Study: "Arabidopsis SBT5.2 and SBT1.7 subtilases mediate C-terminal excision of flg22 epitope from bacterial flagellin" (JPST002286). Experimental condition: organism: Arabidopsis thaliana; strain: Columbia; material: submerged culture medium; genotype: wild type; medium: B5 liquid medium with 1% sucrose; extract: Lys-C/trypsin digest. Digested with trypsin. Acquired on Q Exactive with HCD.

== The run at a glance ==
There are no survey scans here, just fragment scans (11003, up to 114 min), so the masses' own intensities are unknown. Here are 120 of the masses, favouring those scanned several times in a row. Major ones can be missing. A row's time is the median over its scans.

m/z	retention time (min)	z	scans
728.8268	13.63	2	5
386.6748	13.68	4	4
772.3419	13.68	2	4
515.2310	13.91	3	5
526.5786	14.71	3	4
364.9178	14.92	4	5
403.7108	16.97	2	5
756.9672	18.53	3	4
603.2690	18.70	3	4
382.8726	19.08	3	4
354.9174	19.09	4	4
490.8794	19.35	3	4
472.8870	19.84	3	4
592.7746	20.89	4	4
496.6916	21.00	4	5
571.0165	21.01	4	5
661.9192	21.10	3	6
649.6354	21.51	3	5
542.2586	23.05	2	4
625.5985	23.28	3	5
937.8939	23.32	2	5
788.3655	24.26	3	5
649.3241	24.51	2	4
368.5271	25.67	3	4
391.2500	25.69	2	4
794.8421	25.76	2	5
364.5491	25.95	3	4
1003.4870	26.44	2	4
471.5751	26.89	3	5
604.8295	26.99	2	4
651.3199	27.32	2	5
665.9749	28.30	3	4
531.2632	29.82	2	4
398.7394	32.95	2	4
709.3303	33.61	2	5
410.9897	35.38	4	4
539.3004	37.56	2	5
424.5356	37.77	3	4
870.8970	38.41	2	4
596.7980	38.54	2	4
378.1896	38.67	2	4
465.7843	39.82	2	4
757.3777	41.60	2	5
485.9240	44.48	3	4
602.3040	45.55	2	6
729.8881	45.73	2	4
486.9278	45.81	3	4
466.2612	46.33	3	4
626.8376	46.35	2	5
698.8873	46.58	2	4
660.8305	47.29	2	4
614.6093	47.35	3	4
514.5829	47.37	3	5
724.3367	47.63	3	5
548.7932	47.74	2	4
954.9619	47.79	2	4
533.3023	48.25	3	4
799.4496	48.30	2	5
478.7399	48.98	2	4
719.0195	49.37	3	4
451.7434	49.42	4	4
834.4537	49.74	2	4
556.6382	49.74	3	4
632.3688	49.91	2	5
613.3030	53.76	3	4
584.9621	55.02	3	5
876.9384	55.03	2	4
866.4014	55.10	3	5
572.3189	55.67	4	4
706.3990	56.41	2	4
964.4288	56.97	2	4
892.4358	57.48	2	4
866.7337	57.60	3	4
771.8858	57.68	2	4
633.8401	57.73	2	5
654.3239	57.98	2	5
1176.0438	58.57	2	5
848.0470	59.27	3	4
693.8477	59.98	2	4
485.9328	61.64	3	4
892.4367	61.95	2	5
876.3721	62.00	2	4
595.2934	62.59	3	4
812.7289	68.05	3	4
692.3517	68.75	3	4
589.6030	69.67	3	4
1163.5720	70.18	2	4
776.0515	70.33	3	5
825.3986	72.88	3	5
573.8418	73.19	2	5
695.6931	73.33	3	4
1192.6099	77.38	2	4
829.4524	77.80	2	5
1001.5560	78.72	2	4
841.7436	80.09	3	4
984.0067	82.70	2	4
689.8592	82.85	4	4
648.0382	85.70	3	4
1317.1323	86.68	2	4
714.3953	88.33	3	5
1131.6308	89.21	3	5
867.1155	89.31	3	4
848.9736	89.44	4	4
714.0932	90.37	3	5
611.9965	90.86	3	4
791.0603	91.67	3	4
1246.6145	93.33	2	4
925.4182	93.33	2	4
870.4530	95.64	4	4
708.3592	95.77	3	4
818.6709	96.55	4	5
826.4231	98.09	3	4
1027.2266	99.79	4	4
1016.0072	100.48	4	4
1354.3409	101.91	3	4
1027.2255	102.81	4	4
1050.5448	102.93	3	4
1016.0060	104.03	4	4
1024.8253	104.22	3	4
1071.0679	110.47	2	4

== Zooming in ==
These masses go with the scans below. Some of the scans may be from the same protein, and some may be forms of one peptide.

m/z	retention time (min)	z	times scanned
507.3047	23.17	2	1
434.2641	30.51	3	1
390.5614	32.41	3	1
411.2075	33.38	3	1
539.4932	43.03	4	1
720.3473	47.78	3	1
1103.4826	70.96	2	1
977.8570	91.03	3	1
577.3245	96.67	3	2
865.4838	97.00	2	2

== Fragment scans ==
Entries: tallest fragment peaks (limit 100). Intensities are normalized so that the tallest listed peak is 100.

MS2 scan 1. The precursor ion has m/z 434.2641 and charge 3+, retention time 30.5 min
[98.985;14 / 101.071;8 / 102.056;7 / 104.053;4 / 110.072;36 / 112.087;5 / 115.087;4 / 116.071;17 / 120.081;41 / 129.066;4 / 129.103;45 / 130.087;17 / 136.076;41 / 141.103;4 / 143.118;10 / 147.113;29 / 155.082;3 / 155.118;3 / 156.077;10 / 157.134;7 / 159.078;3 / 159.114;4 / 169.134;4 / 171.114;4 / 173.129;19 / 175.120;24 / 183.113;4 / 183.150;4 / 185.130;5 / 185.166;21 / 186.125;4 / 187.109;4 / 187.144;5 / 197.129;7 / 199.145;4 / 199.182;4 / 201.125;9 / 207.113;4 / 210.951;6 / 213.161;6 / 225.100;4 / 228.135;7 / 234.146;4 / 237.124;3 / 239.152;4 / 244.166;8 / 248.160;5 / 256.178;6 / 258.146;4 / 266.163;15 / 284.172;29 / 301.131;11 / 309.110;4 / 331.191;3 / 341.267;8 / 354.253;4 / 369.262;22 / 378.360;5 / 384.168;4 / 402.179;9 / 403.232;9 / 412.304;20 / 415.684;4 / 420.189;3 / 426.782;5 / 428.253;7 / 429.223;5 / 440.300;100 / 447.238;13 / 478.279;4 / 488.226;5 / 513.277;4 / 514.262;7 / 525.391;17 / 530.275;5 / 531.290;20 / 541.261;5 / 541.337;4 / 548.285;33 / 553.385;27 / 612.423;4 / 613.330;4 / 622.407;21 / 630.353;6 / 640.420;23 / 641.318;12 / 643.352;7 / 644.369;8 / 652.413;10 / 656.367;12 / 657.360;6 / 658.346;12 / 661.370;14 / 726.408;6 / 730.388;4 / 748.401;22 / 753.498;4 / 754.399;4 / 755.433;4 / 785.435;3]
Interpretation: RVIALSLTYHK
How sure: 0.99
Source protein: LRR receptor-like serine/threonine-protein kinase FEI 2 (FEI2, C0LGL9, Arabidopsis thaliana)
Fragment ions: 440.300 = b4 | 129.103 = y1-H2O | 136.076 = imm. Y | 110.072 = imm. H | 548.285 = y4 | 284.172 = y2 | 147.113 = y1 | 553.385 = b5 | 640.420 = b6 | 369.262 = b3 | 748.401 = y6 | 185.166 = internal VI-CO | 622.407 = b6-H2O | 412.304 = a4 | 173.129 = internal LS-CO | 130.087 = y1-NH3 | 525.391 = a5 | 266.163 = y2-H2O | 661.370 = y5 | 447.238 = y3 | 301.131 = internal YH | 402.179 = internal TYH | 201.125 = internal LS | 341.267 = a3 | 157.134 = internal IA-CO | 256.178 = b2 | 213.161 = internal VI | 185.130 = internal IA | 530.275 = y4-H2O | 112.087 = imm. R-NH3 | 429.223 = y3-H2O | 239.152 = b2-NH3 | 730.388 = y6-H2O | 612.423 = a6 | 753.498 = b7 | 384.168 = internal TYH-H2O | 183.113 = internal LS-H2O | 331.191 = y5²⁺

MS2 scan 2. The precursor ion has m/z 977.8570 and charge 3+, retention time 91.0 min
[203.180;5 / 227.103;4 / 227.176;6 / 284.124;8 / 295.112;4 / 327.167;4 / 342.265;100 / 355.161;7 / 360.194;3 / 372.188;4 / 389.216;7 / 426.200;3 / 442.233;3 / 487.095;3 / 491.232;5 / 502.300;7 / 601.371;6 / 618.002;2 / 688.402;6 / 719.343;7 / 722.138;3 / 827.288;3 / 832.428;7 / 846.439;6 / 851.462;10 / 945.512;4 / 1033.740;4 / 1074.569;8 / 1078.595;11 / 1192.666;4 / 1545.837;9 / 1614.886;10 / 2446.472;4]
Interpretation: LLEPVYMVEIQAPEGALGGIYSVLNQK
How sure: 0.90
Source protein: Elongation factor 2 (LOS1, Q9ASR1, Arabidopsis thaliana)
Fragment ions: 1078.595 = y10 | 851.462 = y7 | 1545.837 = y15 | 284.124 = internal PEG | 1074.569 = b9 | 502.300 = y4 | 389.216 = y3 | 719.343 = internal PVYMVE | 355.161 = internal APEG | 227.176 = b2 | 688.402 = y6 | 846.439 = b7 | 601.371 = y5 | 491.232 = internal PVYM | 372.188 = y3-NH3 | 945.512 = b8 | 360.194 = internal PVY | 426.200 = internal QAPE | 442.233 = internal EIQA

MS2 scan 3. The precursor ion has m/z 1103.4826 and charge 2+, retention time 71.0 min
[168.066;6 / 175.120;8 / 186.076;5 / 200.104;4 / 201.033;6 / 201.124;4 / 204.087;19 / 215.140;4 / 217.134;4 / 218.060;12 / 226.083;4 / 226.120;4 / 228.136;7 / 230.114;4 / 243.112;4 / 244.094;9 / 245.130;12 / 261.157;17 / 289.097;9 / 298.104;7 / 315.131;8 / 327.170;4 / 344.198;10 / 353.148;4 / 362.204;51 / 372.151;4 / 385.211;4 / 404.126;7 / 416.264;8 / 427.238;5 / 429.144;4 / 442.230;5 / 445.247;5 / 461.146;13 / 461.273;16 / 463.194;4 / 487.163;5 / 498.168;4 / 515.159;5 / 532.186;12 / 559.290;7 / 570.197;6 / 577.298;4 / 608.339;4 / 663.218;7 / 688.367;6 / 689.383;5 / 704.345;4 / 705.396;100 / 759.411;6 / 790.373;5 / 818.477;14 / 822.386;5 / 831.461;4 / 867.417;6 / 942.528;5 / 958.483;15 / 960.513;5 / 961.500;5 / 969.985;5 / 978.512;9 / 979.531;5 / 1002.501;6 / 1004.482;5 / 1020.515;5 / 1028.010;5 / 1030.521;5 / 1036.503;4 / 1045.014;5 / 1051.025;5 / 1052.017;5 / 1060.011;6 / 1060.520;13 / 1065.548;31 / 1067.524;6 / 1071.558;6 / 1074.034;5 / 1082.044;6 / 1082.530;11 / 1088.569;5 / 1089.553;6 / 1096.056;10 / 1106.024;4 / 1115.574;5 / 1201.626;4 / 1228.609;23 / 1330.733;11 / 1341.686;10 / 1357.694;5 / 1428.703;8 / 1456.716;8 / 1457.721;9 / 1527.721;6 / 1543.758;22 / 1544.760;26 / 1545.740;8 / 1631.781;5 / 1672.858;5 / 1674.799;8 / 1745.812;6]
Interpretation: GC[Carbamidomethyl]QDAMSDLYSC[Carbamidomethyl]LPFVTNK
How sure: 0.99
Source protein: Non-specific lipid transfer protein GPI-anchored 22 (LTPG22, Q9M2G1, Arabidopsis thaliana)
Fragment ions: 705.396 = y6 | 362.204 = y3 | 1065.548 = y9 | 1544.760 = y13 13C | 1228.609 = y10 | 1543.758 = y13 | 261.157 = y2 | 461.273 = y4 | 818.477 = y7 | 461.146 = b4 | 532.186 = b5 | 218.060 = b2 | 245.130 = internal PF | 344.198 = y3-H2O | 1341.686 = y11 | 244.094 = internal QD | 1457.721 = y12 13C | 289.097 = internal C[Carbamidomethyl]Q | 978.512 = y8 | 315.131 = internal QDA | 1456.716 = y12 | 1674.799 = y14 | 559.290 = internal PFVTN | 404.126 = internal C[Carbamidomethyl]QD | 663.218 = b6 | 688.367 = y6-NH3 | 1745.812 = y15 | 960.513 = y8-H2O | 961.500 = y8-NH3 | 445.247 = internal PFVT | 515.159 = b5-NH3 | 217.134 = internal PF-CO | 608.339 = y5 | 201.124 = internal VT

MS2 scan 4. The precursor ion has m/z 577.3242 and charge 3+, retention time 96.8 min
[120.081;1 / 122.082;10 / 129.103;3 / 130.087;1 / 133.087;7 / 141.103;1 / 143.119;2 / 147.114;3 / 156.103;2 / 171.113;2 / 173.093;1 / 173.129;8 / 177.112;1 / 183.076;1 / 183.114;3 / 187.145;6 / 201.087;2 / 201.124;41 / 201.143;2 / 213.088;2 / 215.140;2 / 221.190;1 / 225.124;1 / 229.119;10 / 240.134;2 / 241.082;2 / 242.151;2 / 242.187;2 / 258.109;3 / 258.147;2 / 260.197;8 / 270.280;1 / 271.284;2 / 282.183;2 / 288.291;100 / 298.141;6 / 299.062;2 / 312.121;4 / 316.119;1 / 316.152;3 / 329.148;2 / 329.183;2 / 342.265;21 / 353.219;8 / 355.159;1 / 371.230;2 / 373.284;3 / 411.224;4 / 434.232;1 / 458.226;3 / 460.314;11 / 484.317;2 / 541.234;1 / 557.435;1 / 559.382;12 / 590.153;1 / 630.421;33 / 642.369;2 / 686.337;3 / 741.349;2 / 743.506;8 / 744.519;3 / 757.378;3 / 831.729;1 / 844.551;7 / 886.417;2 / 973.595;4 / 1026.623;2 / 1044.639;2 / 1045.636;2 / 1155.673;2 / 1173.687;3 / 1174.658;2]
Interpretation: DLSLQEAETIAVSILK
How sure: 0.99
Source protein: Proteasome subunit alpha type-5-A (PAE1, O81149, Arabidopsis thaliana)
Fragment ions: 201.124 = a2 | 630.421 = y6 | 559.382 = y5 | 460.314 = y4 | 229.119 = b2 | 743.506 = y7 | 260.197 = y2 | 844.551 = y8 | 187.145 = y3²⁺ | 298.141 = b3-H2O | 411.224 = b4-H2O | 973.595 = y9 | 258.109 = internal QE | 147.114 = y1 | 316.152 = b3 | 373.284 = y3 | 686.337 = b6 | 1173.687 = y11 | 757.378 = b7 | 129.103 = y1-H2O | 458.226 = internal SLQE | 329.148 = internal QEA | 329.183 = internal SLQ | 240.134 = internal AVS-H2O | 242.151 = internal LQ | 258.147 = internal AVS | 642.369 = y12-H2O²⁺ | 371.230 = internal IAVS | 201.087 = internal EA | 1045.636 = y10 13C | 215.140 = internal TI | 1155.673 = y11-H2O | 171.113 = internal AV | 1044.639 = y10 | 1026.623 = y10-H2O | 886.417 = b8 | 143.119 = internal AV-CO | 242.187 = y2-H2O | 130.087 = y1-NH3 | 173.093 = internal EA-CO | 183.076 = internal EA-H2O

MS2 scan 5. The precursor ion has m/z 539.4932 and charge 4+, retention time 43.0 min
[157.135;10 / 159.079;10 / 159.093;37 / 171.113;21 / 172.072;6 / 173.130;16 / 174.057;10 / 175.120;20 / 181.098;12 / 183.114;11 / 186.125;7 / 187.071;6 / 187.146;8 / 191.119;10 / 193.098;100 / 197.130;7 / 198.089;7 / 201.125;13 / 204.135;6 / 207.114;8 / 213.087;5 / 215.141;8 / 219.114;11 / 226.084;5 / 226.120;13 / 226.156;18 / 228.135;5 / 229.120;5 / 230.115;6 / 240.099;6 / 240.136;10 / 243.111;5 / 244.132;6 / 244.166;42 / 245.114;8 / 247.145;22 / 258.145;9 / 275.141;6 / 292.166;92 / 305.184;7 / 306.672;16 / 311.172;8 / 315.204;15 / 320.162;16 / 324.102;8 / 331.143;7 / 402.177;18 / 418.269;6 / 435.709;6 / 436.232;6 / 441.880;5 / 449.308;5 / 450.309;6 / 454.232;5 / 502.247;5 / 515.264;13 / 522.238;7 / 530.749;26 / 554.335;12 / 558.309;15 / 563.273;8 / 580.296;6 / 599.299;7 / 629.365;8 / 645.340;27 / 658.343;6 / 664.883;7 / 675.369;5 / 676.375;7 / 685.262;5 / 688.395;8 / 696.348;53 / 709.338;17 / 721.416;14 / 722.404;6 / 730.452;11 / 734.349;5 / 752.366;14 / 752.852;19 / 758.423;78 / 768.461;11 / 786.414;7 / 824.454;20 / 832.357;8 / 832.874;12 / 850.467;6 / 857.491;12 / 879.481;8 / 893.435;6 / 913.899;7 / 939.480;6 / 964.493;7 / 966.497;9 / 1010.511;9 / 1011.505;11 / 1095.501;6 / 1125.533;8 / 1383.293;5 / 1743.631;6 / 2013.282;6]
Interpretation: AFMWDSGSNVGEFDGHSRR
How sure: 0.90
Source protein: Actin-interacting protein 1-2 (AIP1-2, Q9LV35, Arabidopsis thaliana)
Fragment ions: 159.093 = imm. W | 530.749 = y9²⁺ | 175.120 = y1 | 752.852 = y14²⁺ | 709.338 = y13²⁺ | 306.672 = y5²⁺ | 219.114 = b2 | 191.119 = a2 | 522.238 = y9-NH3²⁺ | 502.247 = y8²⁺

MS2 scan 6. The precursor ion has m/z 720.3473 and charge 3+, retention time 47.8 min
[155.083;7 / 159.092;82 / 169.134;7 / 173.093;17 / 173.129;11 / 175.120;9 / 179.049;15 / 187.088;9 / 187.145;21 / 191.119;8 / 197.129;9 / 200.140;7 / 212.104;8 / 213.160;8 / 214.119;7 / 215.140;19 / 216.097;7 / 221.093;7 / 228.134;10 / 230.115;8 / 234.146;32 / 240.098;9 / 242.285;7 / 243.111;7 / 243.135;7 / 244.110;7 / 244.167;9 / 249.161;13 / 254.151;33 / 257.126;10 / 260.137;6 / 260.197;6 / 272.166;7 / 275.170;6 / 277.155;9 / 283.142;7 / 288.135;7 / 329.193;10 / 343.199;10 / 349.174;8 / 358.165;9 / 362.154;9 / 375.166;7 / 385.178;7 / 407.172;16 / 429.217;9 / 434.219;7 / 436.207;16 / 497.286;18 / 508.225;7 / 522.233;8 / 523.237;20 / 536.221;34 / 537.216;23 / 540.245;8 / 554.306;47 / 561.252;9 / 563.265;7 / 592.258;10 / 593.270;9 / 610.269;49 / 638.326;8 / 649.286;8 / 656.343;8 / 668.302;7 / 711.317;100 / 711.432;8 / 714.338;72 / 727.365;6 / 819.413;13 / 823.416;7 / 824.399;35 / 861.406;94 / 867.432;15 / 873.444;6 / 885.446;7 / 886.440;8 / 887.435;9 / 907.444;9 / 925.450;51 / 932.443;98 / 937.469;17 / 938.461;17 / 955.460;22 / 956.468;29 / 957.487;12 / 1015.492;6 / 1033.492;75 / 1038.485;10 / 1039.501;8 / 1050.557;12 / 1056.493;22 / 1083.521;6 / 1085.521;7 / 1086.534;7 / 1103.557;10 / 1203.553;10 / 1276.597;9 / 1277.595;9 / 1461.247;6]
Interpretation: ATVAGQQATGAFMTITSSSDSK
How sure: 0.99
Source protein: Copper chaperone PCu(A)C (PSPTO_2850, Q881N8, Pseudomonas syringae)
Fragment ions: 711.317 = y7 | 714.338 = parent-H2O³⁺ | 925.450 = y9 | 610.269 = y6 | 824.399 = y8 | 254.151 = b3-H2O | 234.146 = y2 | 1056.493 = y10 | 523.237 = y5 | 938.461 = b11-H2O | 173.093 = b2 | 436.207 = y4 | 867.432 = b10-H2O | 343.199 = b4 | 257.126 = internal AGQ | 1038.485 = y10-H2O | 1103.557 = b12 | 1203.553 = y11 | 228.134 = internal VAG | 592.258 = y6-H2O | 907.444 = y9-H2O | 593.270 = y11-H2O²⁺ | 244.167 = a3 | 349.174 = y3 | 212.104 = internal ATG-H2O | 638.326 = b7-H2O | 230.115 = internal ATG | 656.343 = b7 | 1086.534 = b12-NH3 | 155.083 = b2-H2O | 885.446 = b10 | 727.365 = b8
Likely also present: YGWTAFC[Carbamidomethyl]GPAGPR/2 at m/z 720.33, with 175.120 = y1 | 221.093 = b2 | 329.193 = y3 | 407.172 = b3 | 497.286 = y5 | 508.225 = b4 | 554.306 = y6 | 861.406 = y8 | 932.443 = y9 | 1033.492 = y10 | 1276.597 = y12

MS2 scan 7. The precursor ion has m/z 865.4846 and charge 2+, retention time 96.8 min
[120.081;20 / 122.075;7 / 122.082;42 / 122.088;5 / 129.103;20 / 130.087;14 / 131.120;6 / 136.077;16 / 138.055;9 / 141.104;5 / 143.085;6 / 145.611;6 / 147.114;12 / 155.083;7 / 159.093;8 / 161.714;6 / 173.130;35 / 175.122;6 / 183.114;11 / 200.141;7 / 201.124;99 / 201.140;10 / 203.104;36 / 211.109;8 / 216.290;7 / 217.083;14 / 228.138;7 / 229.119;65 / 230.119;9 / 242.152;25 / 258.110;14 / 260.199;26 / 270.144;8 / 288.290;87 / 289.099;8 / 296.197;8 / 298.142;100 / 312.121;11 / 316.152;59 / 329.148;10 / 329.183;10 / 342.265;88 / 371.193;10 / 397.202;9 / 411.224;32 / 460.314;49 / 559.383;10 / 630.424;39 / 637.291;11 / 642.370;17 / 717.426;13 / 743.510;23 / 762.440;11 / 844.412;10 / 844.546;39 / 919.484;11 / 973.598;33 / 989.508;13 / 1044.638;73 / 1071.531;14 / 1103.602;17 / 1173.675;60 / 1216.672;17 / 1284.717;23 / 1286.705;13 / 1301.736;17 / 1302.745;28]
The same neutral mass as scan 4, in a different charge state and at about the same time. Recurring here: scan 4's y4, y5, y6, y7, y8, y9, y10 and y11.
Interpretation: DLSLQEAETIAVSILK
How sure: 0.99
Source protein: Proteasome subunit alpha type-5-A (PAE1, O81149, Arabidopsis thaliana)
Fragment ions: 298.142 = b3-H2O | 201.124 = a2 | 1044.638 = y10 | 229.119 = b2 | 1173.675 = y11 | 316.152 = b3 | 460.314 = y4 | 844.546 = y8 | 630.424 = y6 | 973.598 = y9 | 411.224 = b4-H2O | 1302.745 = y12 13C | 260.199 = y2 | 242.152 = internal LQ | 1284.717 = y12-NH3 | 743.510 = y7 | 129.103 = y1-H2O | 1301.736 = y12 | 642.370 = y12-H2O²⁺ | 258.110 = internal QE | 130.087 = y1-NH3 | 147.114 = y1 | 559.383 = y5 | 329.148 = internal QEA | 329.183 = internal SLQ | 371.193 = internal LQE | 211.109 = b2-H2O

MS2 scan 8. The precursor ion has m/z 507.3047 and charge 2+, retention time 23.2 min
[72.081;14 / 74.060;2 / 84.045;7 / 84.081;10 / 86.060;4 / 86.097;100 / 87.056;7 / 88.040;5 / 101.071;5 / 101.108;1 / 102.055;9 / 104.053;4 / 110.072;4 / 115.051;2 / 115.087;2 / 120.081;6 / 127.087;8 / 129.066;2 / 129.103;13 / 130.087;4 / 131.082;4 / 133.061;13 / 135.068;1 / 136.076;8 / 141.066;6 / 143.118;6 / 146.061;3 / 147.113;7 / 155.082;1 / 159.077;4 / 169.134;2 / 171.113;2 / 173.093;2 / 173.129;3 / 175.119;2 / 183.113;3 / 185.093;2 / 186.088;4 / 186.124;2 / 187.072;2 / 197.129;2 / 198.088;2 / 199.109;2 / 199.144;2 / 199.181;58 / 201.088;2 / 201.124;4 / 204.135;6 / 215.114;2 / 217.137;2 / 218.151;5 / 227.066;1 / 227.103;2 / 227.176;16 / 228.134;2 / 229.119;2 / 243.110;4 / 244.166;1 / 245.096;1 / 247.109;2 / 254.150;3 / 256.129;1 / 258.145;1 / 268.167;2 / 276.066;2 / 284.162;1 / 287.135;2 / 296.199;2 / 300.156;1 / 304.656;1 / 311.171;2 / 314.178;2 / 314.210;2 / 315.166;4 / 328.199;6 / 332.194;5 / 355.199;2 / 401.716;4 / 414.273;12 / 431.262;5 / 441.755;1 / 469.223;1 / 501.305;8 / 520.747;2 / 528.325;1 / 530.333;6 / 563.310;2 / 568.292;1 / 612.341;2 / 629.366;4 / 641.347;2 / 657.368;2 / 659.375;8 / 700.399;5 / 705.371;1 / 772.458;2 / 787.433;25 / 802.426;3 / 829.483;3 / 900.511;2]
Interpretation: LLSAQSPVAK
How sure: 0.99
Source protein: Copper chaperone PCu(A)C (PSPTO_2850, Q881N8, Pseudomonas syringae)
Fragment ions: 86.097 = imm. L/I | 199.181 = a2 | 787.433 = y8 | 227.176 = b2 | 72.081 = imm. V | 129.103 = y1-H2O | 414.273 = y4 | 84.081 = imm. K-NH3 | 501.305 = y5 | 84.045 = imm. Q-NH3 | 147.113 = y1 | 141.066 = internal SA-H2O | 143.118 = internal VA-CO | 101.071 = imm. Q | 218.151 = y2 | 700.399 = y7 | 201.124 = y2-NH3 | 130.087 = y1-NH3 | 629.366 = y6 | 131.082 = internal SA-CO | 159.077 = internal SA | 296.199 = b3-H2O | 612.341 = y6-NH3 | 171.113 = internal VA | 197.129 = internal PV | 287.135 = internal SAQ | 355.199 = internal SPVA | 268.167 = internal PVA | 169.134 = internal PV-CO | 900.511 = y9 | 314.210 = b3 | 185.093 = internal SP | 441.755 = y9-H2O²⁺ | 284.162 = internal SPV | 101.108 = imm. K
Likely also present: GGAGLEVVQGK/2 at m/z 507.78, with 115.051 = b2 | 186.088 = b3 | 204.135 = y2 | 243.110 = b4 | 332.194 = y3 | 431.262 = y4 | 530.333 = y5 | 659.375 = y6 | 772.458 = y7 | 829.483 = y8

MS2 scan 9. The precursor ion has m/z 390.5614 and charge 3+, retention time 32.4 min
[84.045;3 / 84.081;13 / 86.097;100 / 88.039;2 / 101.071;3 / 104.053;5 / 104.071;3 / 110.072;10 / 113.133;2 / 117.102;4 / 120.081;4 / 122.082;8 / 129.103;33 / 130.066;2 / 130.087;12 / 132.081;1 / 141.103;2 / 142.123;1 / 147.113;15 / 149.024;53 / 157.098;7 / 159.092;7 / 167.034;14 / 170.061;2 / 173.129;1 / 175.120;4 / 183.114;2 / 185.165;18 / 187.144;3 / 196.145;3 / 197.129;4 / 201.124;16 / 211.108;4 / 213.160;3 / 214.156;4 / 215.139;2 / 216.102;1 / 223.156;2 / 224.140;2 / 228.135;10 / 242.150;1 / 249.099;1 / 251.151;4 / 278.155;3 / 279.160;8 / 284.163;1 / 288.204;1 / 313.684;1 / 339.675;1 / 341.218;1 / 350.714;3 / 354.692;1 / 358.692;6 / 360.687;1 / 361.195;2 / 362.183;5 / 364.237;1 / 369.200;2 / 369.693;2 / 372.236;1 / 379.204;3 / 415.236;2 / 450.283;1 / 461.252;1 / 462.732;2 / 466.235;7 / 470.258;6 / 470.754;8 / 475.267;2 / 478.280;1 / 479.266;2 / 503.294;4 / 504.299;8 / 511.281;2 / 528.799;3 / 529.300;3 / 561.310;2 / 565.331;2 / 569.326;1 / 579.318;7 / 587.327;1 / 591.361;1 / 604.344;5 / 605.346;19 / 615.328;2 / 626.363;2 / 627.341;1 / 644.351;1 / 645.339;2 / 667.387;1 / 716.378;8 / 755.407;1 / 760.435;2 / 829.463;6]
Interpretation: IVQLHLSTMK
How sure: 0.99
Source protein: Copper chaperone PCu(A)C (PSPTO_2850, Q881N8, Pseudomonas syringae)
Fragment ions: 86.097 = imm. L/I | 129.103 = y1-H2O | 185.165 = a2 | 201.124 = internal LS | 147.113 = y1 | 84.081 = imm. K-NH3 | 130.087 = y1-NH3 | 110.072 = imm. H | 228.135 = internal VQ | 716.378 = y6 | 470.754 = y8-NH3²⁺ | 466.235 = y4 | 579.318 = y5 | 470.258 = y8-H2O²⁺ | 358.692 = y6²⁺ | 829.463 = y7 | 104.053 = imm. M | 251.151 = internal LH | 214.156 = internal QL-CO | 213.160 = b2 | 278.155 = y2 | 529.300 = y9²⁺ 13C | 84.045 = imm. Q-NH3 | 528.799 = y9²⁺ | 379.204 = y3 | 101.071 = imm. Q | 415.236 = y7²⁺ | 223.156 = internal LH-CO | 183.114 = internal LS-H2O | 479.266 = y8²⁺ | 361.195 = y3-H2O | 561.310 = y5-H2O | 478.280 = internal VQLH | 591.361 = b5 | 341.218 = b3 | 364.237 = internal LHL | 242.150 = internal QL | 173.129 = internal LS-CO

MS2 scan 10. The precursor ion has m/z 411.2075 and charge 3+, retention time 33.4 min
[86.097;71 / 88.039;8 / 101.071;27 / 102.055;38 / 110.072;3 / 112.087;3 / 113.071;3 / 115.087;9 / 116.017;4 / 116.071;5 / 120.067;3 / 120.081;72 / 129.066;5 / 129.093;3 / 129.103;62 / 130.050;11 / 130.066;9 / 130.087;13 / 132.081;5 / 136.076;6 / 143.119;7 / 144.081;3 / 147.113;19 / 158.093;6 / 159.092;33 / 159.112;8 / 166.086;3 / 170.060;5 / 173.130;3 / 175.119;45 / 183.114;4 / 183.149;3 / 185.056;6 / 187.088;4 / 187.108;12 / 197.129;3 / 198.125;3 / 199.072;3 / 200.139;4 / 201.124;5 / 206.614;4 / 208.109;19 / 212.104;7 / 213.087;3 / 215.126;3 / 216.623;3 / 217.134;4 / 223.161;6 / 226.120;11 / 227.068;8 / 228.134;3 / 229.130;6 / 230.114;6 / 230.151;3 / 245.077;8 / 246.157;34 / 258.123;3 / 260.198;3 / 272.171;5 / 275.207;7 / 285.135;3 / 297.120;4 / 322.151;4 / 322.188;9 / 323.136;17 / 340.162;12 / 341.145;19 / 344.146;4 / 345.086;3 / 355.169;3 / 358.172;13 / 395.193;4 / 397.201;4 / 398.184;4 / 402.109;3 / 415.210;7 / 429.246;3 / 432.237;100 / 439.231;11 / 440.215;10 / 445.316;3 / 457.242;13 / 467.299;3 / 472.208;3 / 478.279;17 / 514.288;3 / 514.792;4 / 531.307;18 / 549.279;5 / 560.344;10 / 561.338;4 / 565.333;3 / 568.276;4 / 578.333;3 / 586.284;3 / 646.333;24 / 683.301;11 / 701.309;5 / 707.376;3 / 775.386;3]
Interpretation: QTQVEDVWAR
How sure: 0.99
Source protein: Copper chaperone PCu(A)C (PSPTO_2850, Q881N8, Pseudomonas syringae)
Fragment ions: 432.237 = y3 | 175.119 = y1 | 102.055 = imm. E | 246.157 = y2 | 159.092 = imm. W | 101.071 = a1 | 646.333 = y5 | 341.145 = b3-NH3 | 208.109 = y3-NH3²⁺ | 531.307 = y4 | 358.172 = b3 | 457.242 = b4 | 340.162 = b3-H2O | 683.301 = b6-H2O | 439.231 = b4-H2O | 440.215 = b4-NH3 | 88.039 = imm. D | 227.068 = internal ED-H2O | 245.077 = internal ED | 415.210 = y3-NH3 | 212.104 = b2-H2O | 158.093 = y1-NH3 | 230.114 = b2 | 229.130 = y2-NH3 | 701.309 = b6 | 568.276 = b5-H2O | 344.146 = internal VED | 200.139 = internal QV-CO | 112.087 = imm. R-NH3 | 228.134 = internal QV | 586.284 = b5 | 216.623 = y3²⁺ | 472.208 = internal QVED | 258.123 = internal WA | 213.087 = b2-NH3 | 429.246 = a4

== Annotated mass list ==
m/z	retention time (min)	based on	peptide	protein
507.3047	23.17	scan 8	LLSAQSPVAK	Copper chaperone PCu(A)C (Q881N8)
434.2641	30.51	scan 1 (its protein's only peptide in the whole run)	RVIALSLTYHK	FEI2 (rests on one peptide)
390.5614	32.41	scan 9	IVQLHLSTMK	Copper chaperone PCu(A)C (Q881N8)
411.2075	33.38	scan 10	QTQVEDVWAR	Copper chaperone PCu(A)C (Q881N8)
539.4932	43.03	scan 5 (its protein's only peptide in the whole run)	AFMWDSGSNVGEFDGHSRR	AIP1-2 (rests on one peptide)
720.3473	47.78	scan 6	ATVAGQQATGAFMTITSSSDSK	Copper chaperone PCu(A)C (Q881N8)
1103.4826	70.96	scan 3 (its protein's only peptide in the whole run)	GC[Carbamidomethyl]QDAMSDLYSC[Carbamidomethyl]LPFVTNK	LTPG22 (rests on one peptide)
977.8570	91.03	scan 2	LLEPVYMVEIQAPEGALGGIYSVLNQK	LOS1
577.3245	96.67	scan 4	DLSLQEAETIAVSILK	PAE1
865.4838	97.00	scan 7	DLSLQEAETIAVSILK	PAE1

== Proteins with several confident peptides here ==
- Scans 6, 8, 9 and 10: 4 peptides of Copper chaperone PCu(A)C (PSPTO_2850, Q881N8, Pseudomonas syringae). These scans cover residues 33-84 of its 162 residues.